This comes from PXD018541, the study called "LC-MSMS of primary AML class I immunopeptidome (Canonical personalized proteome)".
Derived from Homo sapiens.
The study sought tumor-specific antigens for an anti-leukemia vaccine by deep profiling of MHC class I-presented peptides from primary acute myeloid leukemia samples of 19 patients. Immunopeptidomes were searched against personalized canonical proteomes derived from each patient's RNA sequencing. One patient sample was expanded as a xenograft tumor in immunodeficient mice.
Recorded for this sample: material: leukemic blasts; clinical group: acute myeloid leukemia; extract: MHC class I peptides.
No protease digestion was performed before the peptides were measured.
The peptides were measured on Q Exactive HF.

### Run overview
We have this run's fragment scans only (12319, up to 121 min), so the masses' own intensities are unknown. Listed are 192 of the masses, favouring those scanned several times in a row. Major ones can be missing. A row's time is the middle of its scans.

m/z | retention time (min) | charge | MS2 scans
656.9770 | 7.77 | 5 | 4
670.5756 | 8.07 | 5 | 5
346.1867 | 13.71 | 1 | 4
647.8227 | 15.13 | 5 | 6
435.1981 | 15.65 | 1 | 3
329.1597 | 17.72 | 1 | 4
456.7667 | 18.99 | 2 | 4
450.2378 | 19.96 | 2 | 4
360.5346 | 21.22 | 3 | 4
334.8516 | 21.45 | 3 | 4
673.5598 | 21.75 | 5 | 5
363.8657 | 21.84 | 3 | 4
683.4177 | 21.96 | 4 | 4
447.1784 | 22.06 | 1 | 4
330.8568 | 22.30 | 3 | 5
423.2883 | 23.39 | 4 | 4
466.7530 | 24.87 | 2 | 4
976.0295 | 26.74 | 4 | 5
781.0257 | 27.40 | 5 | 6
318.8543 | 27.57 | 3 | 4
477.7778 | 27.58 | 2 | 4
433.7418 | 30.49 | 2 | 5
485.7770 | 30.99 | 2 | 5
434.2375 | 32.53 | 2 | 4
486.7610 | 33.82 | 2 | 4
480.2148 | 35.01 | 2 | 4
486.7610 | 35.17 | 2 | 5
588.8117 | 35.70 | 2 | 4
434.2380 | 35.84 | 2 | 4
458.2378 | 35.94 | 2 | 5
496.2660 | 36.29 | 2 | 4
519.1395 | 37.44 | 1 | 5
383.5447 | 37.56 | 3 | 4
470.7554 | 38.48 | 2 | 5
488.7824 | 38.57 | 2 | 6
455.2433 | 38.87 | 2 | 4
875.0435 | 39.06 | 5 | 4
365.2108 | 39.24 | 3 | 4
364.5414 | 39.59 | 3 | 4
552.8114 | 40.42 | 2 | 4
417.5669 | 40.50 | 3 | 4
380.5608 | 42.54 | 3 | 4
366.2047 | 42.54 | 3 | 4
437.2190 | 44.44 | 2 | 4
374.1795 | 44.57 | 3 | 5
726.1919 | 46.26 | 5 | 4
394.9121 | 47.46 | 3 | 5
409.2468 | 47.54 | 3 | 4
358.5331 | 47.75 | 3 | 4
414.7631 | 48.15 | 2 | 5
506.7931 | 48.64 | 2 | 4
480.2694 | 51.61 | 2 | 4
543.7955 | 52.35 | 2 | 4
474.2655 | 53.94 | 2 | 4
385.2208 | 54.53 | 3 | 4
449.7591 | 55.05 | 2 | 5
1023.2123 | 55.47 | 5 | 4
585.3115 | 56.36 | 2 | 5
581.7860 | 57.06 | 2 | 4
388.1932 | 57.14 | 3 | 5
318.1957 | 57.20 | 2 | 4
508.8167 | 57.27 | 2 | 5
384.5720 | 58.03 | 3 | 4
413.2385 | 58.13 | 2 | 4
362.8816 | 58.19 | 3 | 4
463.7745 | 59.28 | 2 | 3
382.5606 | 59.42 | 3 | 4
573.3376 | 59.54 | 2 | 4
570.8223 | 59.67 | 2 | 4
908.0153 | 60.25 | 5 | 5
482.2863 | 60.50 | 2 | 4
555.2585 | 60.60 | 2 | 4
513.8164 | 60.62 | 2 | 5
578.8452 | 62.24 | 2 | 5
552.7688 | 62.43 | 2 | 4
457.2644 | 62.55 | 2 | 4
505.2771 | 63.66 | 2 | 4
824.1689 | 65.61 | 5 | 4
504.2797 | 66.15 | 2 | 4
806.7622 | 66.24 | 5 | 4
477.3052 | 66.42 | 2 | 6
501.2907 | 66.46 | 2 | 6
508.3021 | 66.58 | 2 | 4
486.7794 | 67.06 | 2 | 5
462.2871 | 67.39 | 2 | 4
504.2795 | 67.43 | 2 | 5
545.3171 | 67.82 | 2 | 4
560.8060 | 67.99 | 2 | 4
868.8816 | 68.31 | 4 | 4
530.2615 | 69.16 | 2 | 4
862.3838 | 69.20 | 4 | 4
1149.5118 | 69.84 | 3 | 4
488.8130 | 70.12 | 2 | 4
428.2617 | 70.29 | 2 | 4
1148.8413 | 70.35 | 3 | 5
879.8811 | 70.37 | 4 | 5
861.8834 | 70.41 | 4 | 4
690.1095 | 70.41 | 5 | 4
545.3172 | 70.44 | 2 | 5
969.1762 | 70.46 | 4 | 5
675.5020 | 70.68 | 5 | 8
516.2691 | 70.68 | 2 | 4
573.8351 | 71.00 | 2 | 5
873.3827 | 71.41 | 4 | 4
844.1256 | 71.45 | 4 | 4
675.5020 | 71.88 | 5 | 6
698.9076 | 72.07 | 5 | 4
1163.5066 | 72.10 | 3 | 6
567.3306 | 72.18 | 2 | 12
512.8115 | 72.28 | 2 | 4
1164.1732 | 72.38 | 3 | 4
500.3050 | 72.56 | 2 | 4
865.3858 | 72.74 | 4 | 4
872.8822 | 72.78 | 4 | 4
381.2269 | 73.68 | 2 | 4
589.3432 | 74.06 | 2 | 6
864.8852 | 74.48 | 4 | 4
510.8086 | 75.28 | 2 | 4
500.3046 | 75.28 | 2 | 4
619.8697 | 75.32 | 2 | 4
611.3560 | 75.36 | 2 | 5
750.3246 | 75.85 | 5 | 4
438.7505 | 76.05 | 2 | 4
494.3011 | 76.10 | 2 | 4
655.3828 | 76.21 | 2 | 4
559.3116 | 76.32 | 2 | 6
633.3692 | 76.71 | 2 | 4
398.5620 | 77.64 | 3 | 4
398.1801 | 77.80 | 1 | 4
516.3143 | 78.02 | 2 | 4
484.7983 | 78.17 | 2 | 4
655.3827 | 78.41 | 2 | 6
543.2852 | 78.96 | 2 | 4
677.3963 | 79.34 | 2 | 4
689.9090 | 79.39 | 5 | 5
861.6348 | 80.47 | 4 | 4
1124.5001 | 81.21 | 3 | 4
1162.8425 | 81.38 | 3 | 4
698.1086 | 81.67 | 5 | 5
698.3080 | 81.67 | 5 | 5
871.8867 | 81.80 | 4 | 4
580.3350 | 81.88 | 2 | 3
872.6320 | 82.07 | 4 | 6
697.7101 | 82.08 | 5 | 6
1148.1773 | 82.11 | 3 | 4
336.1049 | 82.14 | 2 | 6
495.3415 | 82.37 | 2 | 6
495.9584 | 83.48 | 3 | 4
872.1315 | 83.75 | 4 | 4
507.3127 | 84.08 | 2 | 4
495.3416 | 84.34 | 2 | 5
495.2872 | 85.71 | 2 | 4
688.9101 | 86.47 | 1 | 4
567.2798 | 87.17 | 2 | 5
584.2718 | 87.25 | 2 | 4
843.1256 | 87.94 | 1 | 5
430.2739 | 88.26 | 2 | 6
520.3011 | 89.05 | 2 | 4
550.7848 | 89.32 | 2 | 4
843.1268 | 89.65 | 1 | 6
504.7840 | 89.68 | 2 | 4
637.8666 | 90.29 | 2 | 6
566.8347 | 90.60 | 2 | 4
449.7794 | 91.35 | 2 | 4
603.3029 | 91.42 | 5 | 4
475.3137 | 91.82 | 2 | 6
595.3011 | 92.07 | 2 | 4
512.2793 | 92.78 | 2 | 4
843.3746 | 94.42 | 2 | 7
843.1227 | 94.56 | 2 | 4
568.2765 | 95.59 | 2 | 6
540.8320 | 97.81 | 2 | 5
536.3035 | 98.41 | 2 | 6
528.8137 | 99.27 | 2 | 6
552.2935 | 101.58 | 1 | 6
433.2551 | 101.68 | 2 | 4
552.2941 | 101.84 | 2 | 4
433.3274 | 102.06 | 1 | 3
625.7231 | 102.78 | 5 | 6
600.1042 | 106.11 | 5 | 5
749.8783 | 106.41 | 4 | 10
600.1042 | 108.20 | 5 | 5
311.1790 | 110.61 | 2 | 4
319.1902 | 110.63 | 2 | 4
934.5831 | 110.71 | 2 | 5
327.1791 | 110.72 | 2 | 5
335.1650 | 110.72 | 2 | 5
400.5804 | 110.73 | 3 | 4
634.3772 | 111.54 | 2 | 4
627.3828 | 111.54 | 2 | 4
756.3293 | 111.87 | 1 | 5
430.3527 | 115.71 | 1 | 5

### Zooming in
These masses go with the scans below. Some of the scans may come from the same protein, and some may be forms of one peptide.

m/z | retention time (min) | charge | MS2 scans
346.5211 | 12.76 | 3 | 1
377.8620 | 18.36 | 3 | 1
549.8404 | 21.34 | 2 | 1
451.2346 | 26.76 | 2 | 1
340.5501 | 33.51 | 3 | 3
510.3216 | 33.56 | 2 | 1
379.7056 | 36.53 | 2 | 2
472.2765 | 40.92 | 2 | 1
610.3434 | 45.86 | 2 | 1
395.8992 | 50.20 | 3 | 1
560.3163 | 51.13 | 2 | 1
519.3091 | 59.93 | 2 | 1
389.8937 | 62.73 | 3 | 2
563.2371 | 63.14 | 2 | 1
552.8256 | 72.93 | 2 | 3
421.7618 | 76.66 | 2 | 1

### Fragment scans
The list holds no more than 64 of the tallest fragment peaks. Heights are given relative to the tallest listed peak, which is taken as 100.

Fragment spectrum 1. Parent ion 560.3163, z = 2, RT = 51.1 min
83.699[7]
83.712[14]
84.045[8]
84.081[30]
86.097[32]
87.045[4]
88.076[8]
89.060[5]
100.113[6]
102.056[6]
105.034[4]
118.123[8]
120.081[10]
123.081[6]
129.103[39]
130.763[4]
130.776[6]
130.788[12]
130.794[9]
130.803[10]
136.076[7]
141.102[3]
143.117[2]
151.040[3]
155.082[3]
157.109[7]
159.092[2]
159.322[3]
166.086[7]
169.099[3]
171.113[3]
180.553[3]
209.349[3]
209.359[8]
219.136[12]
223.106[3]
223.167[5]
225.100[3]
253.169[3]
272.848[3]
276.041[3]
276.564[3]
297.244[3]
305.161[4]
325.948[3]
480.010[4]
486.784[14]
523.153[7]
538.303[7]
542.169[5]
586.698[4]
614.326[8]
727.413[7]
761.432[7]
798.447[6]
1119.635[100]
Peak labels:
y1	166.086
y7	761.432
b6	614.326
b7	727.413
b8	798.447
y2-NH3	305.161
p	1119.635
L/I immonium	86.097
F immonium	120.081
Best hit: RTTPGTLARF
Match confidence: strong
Protein: Cleavage and polyadenylation specificity factor subunit 2 (CPSF2, Q9P2I0)

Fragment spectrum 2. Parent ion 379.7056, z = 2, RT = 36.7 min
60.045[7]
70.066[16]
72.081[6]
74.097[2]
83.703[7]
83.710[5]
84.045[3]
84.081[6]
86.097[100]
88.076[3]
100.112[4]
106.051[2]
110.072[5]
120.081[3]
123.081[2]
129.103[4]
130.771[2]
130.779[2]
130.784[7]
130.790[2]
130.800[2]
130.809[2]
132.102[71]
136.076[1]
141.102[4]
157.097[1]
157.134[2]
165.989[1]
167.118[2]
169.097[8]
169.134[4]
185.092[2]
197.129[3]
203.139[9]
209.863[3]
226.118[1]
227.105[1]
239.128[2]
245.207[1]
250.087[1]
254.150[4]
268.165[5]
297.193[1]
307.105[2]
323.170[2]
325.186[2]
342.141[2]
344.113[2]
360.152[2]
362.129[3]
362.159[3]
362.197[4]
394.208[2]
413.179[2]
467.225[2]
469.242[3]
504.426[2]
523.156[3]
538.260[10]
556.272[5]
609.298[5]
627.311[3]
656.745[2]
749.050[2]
Peak labels:
y1	132.102
y2	203.139
b2	169.097
b3	268.165
b4	325.186
b6	469.242
b7	556.272
b8	627.311
b5-H2O	394.208
b7-H2O	538.260
b8-H2O	609.298
a2	141.102
a4	297.193
internal-VG-CO	129.103
internal-VG	157.097
internal-PV-CO	169.134
internal-PV	197.129
internal-PVG	254.150
S immonium	60.045
P immonium	70.066
V immonium	72.081
L/I immonium	86.097
Best hit: APVGSGSAL
Match confidence: very strong
Protein: ETS-related transcription factor Elf-4 (ELF4, Q99607)

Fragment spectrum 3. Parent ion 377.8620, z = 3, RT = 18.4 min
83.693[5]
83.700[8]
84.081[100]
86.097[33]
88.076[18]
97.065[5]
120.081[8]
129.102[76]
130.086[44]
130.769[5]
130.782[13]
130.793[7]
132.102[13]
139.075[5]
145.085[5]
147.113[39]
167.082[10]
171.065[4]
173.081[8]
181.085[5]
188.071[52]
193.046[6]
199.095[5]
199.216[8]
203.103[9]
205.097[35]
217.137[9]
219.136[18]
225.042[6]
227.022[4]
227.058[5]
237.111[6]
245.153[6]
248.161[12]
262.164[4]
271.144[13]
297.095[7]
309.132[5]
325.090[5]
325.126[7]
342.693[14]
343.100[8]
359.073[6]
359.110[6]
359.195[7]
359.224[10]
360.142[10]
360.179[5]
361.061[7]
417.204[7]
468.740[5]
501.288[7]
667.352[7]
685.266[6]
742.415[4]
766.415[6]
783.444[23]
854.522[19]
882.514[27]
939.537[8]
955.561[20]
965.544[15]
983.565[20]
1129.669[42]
Peak labels:
y1	147.113
y3	359.195
b3++	167.082
y1-H2O	129.102
y1-NH3	130.086
K-NH3 immonium	84.081
F immonium	120.081
Best hit: KTCRFHPDK
Match confidence: very weak
Protein: P2X purinoceptor 3 (P2RX3, P56373), if the peptide is right

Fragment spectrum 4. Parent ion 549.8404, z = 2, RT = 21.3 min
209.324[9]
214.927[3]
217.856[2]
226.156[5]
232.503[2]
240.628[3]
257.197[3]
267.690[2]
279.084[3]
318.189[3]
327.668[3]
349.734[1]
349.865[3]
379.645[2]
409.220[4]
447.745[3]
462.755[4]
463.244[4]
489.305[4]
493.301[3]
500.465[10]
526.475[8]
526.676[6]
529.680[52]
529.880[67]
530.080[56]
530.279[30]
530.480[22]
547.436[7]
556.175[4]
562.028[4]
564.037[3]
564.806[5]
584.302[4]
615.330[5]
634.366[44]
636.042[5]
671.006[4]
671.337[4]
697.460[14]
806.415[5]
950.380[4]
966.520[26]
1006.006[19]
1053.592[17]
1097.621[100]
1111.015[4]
Peak labels: no assignments
Best hit: unidentified

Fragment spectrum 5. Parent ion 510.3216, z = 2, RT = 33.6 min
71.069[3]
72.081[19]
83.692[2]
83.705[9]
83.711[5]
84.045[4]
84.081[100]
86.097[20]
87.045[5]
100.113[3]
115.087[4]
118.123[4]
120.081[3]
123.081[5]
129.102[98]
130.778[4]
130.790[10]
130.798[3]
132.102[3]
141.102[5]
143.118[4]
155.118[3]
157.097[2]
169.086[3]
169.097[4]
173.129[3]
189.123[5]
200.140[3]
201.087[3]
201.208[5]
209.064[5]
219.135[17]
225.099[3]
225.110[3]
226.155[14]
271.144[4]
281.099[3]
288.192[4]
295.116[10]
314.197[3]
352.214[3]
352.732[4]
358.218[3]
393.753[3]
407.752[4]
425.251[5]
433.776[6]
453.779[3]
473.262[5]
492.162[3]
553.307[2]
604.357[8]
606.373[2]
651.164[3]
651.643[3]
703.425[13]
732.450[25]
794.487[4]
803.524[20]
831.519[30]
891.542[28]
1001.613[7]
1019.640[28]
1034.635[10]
Peak labels:
y1	132.102
y2	189.123
y3	288.192
y4	425.251
y5	553.307
y7	794.487
y8	891.542
b2	226.155
b6	732.450
b7	831.519
b6-NH3++	358.218
b7-NH3++	407.752
a7	803.524
p	1019.640
internal-PKIQH	604.357
internal-PKIQHV	703.425
V immonium	72.081
Q-NH3 immonium	84.045
K-NH3 immonium	84.081
L/I immonium	86.097
Best hit: KPKIQHVGL
Match confidence: very strong
Protein: ETS-related transcription factor Elf-4 (ELF4, Q99607)

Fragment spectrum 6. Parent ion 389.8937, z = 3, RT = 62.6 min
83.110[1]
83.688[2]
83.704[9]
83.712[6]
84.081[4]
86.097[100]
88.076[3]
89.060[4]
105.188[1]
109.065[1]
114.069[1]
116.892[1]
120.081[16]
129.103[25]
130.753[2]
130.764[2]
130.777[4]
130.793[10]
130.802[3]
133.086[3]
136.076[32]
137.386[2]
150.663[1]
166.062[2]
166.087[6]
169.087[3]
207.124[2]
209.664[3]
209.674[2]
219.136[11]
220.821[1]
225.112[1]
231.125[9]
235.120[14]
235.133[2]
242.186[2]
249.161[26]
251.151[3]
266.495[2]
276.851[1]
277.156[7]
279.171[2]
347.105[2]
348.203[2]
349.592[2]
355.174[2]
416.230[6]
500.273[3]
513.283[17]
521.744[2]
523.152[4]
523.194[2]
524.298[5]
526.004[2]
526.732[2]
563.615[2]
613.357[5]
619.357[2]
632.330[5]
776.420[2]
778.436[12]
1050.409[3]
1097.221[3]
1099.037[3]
Peak labels:
y1	166.087
y2	279.171
y3	416.230
y4	513.283
y6	778.436
b2	277.156
a2	249.161
internal-HP-CO	207.124
internal-HP	235.120
internal-IK	242.186
internal-HL	251.151
internal-PHL	348.203
internal-KHPH	500.273
K-NH3 immonium	84.081
L/I immonium	86.097
F immonium	120.081
Y immonium	136.076
Best hit: IYIKHPHLF
Match confidence: very strong
Protein: Deoxynucleotidyltransferase terminal-interacting protein 1 (DNTTIP1, Q9H147)

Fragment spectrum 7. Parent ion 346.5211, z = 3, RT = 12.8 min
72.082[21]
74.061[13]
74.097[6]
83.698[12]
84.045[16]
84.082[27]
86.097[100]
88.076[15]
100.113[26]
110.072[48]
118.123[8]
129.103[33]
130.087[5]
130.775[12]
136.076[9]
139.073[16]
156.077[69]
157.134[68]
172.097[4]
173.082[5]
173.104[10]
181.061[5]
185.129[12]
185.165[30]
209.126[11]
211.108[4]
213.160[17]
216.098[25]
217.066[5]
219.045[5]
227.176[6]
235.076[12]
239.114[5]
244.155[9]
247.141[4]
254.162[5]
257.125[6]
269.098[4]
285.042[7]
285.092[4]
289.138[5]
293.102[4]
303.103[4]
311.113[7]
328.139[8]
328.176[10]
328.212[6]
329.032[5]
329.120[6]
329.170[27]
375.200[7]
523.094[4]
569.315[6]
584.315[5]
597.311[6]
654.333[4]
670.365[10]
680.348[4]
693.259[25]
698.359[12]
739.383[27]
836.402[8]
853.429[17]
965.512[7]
Peak labels:
y1	156.077
y2	257.125
y6	739.383
y7	853.429
b2	185.129
y2-H2O	239.114
y7-NH3	836.402
a2	157.134
internal-PRTQT	584.315
T immonium	74.061
Q-NH3 immonium	84.045
L/I immonium	86.097
H immonium	110.072
Best hit: ALNPRTQTH
Match confidence: very strong
Protein: Dihydropyrimidine dehydrogenase [NADP(+)] (DPYD, Q12882)

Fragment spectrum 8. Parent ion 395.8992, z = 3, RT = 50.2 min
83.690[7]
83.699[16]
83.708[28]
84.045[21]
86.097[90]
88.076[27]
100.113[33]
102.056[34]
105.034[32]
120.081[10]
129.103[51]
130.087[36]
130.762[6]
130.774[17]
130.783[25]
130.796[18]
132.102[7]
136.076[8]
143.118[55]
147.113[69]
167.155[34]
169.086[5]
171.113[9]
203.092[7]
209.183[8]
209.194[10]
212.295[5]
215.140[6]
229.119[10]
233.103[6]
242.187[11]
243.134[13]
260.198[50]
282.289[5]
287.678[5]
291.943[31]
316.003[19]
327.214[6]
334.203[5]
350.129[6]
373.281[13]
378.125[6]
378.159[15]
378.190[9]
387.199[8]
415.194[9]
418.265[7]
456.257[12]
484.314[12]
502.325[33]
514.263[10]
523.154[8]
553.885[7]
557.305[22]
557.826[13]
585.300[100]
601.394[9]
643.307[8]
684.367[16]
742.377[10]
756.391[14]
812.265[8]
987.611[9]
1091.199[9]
Peak labels:
y1	147.113
y2	260.198
y3	373.281
y4	502.325
y5	601.394
y9++	557.826
b2	171.113
b3	327.214
b4	456.257
b5	585.300
b6	684.367
y1-H2O	129.103
y1-NH3	130.087
y2-H2O	242.187
y4-H2O	484.314
a2	143.118
a5	557.305
internal-EI-CO	215.140
internal-EV	229.119
internal-EI	243.134
internal-REE	415.194
internal-VREE	514.263
E-H2O immonium	84.045
L/I immonium	86.097
E immonium	102.056
Best hit: AVREEVEILK
Match confidence: very strong
Protein: TSC22 domain family protein 3 (TSC22D3, Q99576)

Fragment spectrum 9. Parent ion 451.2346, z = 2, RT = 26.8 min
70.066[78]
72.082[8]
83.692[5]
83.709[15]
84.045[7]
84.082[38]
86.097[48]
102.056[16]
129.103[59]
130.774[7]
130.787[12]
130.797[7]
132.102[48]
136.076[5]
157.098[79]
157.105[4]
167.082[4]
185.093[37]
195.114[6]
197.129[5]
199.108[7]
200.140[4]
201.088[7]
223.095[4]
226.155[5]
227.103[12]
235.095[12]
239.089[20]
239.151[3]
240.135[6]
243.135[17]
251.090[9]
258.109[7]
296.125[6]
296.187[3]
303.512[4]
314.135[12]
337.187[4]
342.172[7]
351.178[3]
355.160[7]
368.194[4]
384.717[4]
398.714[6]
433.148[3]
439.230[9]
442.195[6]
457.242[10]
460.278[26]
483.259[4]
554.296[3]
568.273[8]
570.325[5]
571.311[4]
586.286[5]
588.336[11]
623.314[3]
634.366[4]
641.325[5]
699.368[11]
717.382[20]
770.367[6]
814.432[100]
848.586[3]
Peak labels:
y1	132.102
y4	460.278
y5	588.336
y6	717.382
y7	814.432
b2	185.093
b3	314.135
b4	442.195
b6	641.325
b7	770.367
y2-H2O	243.135
y5-H2O	570.325
y5-NH3	571.311
y6-H2O	699.368
y7-H2O++	398.714
b2-H2O	167.082
b3-H2O	296.125
b6-H2O	623.314
a2	157.098
internal-PE-CO	199.108
internal-KA	200.140
internal-AE	201.088
internal-PE	227.103
internal-EQ	258.109
internal-PEQ	355.160
internal-EQKA	457.242
internal-PEQK	483.259
internal-PEQKA	554.296
P immonium	70.066
E-H2O immonium	84.045
K-NH3 immonium	84.082
L/I immonium	86.097
E immonium	102.056
Best hit: SPEQKAEL
Match confidence: very strong
Protein: AP-4 complex subunit mu-1 (AP4M1, O00189)

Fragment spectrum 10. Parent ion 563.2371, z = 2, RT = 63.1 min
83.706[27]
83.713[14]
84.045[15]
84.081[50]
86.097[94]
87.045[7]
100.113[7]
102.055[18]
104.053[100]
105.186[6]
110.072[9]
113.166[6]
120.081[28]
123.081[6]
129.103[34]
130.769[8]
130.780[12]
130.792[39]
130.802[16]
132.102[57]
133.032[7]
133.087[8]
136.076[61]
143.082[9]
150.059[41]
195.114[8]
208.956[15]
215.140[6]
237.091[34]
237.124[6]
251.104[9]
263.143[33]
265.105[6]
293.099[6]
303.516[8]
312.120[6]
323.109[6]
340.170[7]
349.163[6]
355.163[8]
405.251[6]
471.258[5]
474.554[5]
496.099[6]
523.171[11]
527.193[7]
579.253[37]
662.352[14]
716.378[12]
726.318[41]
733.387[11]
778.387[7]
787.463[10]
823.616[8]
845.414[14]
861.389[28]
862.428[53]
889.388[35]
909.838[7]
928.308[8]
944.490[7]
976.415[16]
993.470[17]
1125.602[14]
Peak labels:
y1	150.059
y2	237.091
b5	579.253
b6	726.318
b7	889.388
b8	976.415
a7	861.389
M immonium	104.053
F immonium	120.081
Y immonium	136.076
Best hit: RYGSDFYSM
Match confidence: very strong
Protein: Archaemetzincin-2 (AMZ2, Q86W34)
Probably mixed in: KYIQEAEML (2+, m/z 562.79): y1 132.102, y2 263.143, b3 405.251, b5 662.352, b6 733.387, b7 862.428, b8 993.470

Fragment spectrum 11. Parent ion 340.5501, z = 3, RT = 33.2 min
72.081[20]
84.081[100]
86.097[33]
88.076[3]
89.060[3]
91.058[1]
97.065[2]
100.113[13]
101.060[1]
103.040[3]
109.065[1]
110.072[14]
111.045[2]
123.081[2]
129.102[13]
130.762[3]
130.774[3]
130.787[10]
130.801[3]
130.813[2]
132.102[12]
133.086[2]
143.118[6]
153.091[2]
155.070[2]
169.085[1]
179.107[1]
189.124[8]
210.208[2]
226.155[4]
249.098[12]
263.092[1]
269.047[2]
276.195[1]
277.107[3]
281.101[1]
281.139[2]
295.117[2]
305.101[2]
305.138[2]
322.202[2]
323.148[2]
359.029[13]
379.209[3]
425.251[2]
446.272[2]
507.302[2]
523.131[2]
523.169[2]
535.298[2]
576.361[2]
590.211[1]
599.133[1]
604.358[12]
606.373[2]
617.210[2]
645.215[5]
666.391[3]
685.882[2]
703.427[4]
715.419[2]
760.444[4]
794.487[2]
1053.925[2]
The same neutral mass as scan 5, at another charge and at about the same time. Shared peaks include scan 5's b2, y1, y2, y4 and y7.
Peak labels:
y1	132.102
y2	189.124
y4	425.251
y6	666.391
y7	794.487
y8++	446.272
b2	226.155
b6-NH3	715.419
internal-IQH	379.209
internal-KIQH	507.302
internal-PKIQH	604.358
internal-PKIQHV	703.427
V immonium	72.081
K-NH3 immonium	84.081
L/I immonium	86.097
H immonium	110.072
Best hit: KPKIQHVGL
Match confidence: very strong
Protein: ETS-related transcription factor Elf-4 (ELF4, Q99607)

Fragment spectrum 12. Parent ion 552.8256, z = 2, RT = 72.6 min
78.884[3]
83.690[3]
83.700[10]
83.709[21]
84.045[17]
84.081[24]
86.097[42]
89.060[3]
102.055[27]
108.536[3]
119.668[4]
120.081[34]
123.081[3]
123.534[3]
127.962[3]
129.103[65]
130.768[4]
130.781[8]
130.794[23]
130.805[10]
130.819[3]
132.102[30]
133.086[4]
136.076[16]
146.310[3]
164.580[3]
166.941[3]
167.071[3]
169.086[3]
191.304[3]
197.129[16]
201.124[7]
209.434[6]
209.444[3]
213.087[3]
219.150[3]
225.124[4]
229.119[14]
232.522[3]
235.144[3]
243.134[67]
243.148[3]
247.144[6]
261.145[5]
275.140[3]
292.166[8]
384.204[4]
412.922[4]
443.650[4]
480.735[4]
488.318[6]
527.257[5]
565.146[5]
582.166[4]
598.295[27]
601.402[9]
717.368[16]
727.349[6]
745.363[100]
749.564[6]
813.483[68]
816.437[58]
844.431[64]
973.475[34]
Peak labels:
y1	132.102
y4	488.318
y5	601.402
y7	813.483
b2	292.166
b2-NH3	275.140
K-NH3 immonium	84.081
L/I immonium	86.097
Y immonium	136.076
Best hit: KYPDIISRI
Match confidence: weak
Protein: DNA ligase 1 (LIG1, P18858), if the peptide is right

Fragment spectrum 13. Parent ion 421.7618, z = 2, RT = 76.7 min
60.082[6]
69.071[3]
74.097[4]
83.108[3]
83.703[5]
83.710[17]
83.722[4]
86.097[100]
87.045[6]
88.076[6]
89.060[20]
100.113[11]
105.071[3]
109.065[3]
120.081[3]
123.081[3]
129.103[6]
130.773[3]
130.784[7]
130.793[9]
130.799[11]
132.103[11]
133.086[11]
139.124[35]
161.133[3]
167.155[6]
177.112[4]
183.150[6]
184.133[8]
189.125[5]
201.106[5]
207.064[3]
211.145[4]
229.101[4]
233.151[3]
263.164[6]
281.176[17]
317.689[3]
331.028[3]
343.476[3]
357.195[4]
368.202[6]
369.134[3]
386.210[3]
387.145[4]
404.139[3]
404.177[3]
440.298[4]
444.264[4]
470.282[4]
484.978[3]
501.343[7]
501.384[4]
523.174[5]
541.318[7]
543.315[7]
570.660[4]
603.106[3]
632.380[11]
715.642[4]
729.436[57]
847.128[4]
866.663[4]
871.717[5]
Peak labels:
y1	132.103
y2	189.125
y5	501.343
y6	632.380
y7	729.436
b2	211.145
b4	470.282
a2	183.150
internal-PMK	357.195
internal-MKLA	444.264
internal-PMKLA	541.318
L/I immonium	86.097
Best hit: IPMKLAGL
Match confidence: very strong
Protein: SWI/SNF-related matrix-associated actin-dependent regulator of chromatin subfamily D member 2 (SMARCD2, Q92925)

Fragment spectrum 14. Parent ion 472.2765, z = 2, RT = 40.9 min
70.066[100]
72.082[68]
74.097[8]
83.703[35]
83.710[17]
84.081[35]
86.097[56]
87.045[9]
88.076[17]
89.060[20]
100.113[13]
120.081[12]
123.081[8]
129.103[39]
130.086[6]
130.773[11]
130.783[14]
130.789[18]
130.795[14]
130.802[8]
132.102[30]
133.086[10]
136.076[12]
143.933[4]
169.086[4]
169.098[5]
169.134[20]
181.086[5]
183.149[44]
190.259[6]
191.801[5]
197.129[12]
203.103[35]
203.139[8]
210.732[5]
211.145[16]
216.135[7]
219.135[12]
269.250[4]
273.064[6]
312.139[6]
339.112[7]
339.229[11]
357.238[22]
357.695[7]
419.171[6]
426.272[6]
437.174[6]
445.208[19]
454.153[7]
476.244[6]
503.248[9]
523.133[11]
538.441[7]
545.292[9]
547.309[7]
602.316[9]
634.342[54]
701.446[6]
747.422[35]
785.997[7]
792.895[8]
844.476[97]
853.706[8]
Peak labels:
y1	132.102
y2	203.139
y5	547.309
y6	634.342
y7	747.422
y8	844.476
b2	197.129
a2	169.134
internal-PI-CO	183.149
internal-PI	211.145
internal-SK	216.135
internal-PISK	426.272
P immonium	70.066
V immonium	72.082
K-NH3 immonium	84.081
L/I immonium	86.097
Best hit: VPISKSEAL
Match confidence: very strong
Protein: Probable ATP-dependent RNA helicase DHX40 (DHX40, Q8IX18)

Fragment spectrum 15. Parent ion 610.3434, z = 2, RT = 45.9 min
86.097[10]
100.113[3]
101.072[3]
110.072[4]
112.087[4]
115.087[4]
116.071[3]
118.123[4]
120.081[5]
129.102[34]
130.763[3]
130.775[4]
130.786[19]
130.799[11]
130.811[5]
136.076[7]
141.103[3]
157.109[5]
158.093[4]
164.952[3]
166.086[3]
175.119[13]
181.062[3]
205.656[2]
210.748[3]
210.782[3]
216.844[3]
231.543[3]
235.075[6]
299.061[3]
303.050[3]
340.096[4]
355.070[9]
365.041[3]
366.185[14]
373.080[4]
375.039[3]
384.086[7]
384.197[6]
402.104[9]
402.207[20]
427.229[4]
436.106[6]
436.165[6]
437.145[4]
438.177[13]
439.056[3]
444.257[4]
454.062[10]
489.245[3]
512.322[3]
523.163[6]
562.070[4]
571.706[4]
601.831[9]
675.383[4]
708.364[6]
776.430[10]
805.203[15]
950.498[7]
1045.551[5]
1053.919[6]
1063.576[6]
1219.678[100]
Peak labels:
y1	175.119
y4	444.257
y6	708.364
y8	950.498
y9	1063.576
b4	512.322
b5	675.383
b6	776.430
y1-H2O	157.109
y1-NH3	158.093
y4-NH3	427.229
p-NH3++	601.831
p	1219.678
L/I immonium	86.097
R-NH3 immonium	112.087
Y immonium	136.076
Best hit: RLLEYTPTAR
Match confidence: very strong
Protein: Glycogen synthase kinase-3 beta (GSK3B, P49841)

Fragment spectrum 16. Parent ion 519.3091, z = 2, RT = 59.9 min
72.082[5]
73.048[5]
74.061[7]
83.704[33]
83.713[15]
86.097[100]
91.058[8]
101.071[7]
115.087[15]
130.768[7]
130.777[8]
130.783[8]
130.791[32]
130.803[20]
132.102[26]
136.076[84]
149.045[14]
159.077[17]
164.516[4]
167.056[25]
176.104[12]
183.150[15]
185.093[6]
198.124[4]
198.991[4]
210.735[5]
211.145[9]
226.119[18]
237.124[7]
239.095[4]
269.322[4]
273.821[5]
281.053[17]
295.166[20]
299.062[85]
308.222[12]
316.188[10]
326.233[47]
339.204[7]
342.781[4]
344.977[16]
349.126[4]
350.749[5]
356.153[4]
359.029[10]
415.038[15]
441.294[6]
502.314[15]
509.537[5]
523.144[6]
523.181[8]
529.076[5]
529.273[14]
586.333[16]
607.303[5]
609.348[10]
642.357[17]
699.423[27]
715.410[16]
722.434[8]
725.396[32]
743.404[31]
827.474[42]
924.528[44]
Peak labels:
y1	132.102
y3	316.188
y5	586.333
y6	699.423
y7	827.474
y8	924.528
b2	211.145
b3	339.204
b6	722.434
a2	183.150
internal-PQIRN	609.348
L/I immonium	86.097
Q immonium	101.071
Best hit: IPQIRNPSL
Match confidence: very strong
Protein: Dihydropyrimidine dehydrogenase [NADP(+)] (DPYD, Q12882)

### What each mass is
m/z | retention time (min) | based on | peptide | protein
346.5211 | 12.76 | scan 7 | ALNPRTQTH | DPYD
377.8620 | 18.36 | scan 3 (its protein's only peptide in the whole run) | KTCRFHPDK (only a guess) | P2RX3, if the peptide is right (rests on one peptide)
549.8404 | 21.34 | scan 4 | no label | -
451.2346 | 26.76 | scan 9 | SPEQKAEL | AP4M1
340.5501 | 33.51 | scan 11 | KPKIQHVGL | ELF4
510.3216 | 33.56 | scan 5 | KPKIQHVGL | ELF4
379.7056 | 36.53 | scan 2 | APVGSGSAL | ELF4
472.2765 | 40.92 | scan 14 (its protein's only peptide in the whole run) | VPISKSEAL | DHX40 (rests on one peptide)
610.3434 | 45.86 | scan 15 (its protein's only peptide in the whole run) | RLLEYTPTAR | GSK3B (rests on one peptide)
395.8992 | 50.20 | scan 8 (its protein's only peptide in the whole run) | AVREEVEILK | TSC22D3 (rests on one peptide)
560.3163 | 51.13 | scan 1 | RTTPGTLARF | CPSF2
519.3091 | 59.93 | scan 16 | IPQIRNPSL | DPYD
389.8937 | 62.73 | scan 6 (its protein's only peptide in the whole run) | IYIKHPHLF | DNTTIP1 (rests on one peptide)
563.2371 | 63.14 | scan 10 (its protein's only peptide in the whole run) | RYGSDFYSM | AMZ2 (rests on one peptide)
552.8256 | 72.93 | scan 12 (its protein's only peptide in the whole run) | KYPDIISRI (uncertain) | LIG1, if the peptide is right (rests on one peptide)
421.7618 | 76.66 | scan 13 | IPMKLAGL | SMARCD2

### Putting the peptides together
- Scans 2, 5 and 11: 2 peptides of ETS-related transcription factor Elf-4 (ELF4, Q99607). These scans cover residues 350-358 and 409-417 of its 663 residues.
- Scans 7 and 16: 2 peptides of Dihydropyrimidine dehydrogenase [NADP(+)] (DPYD, Q12882). These scans cover residues 17-25 and 168-176 of its 1025 residues.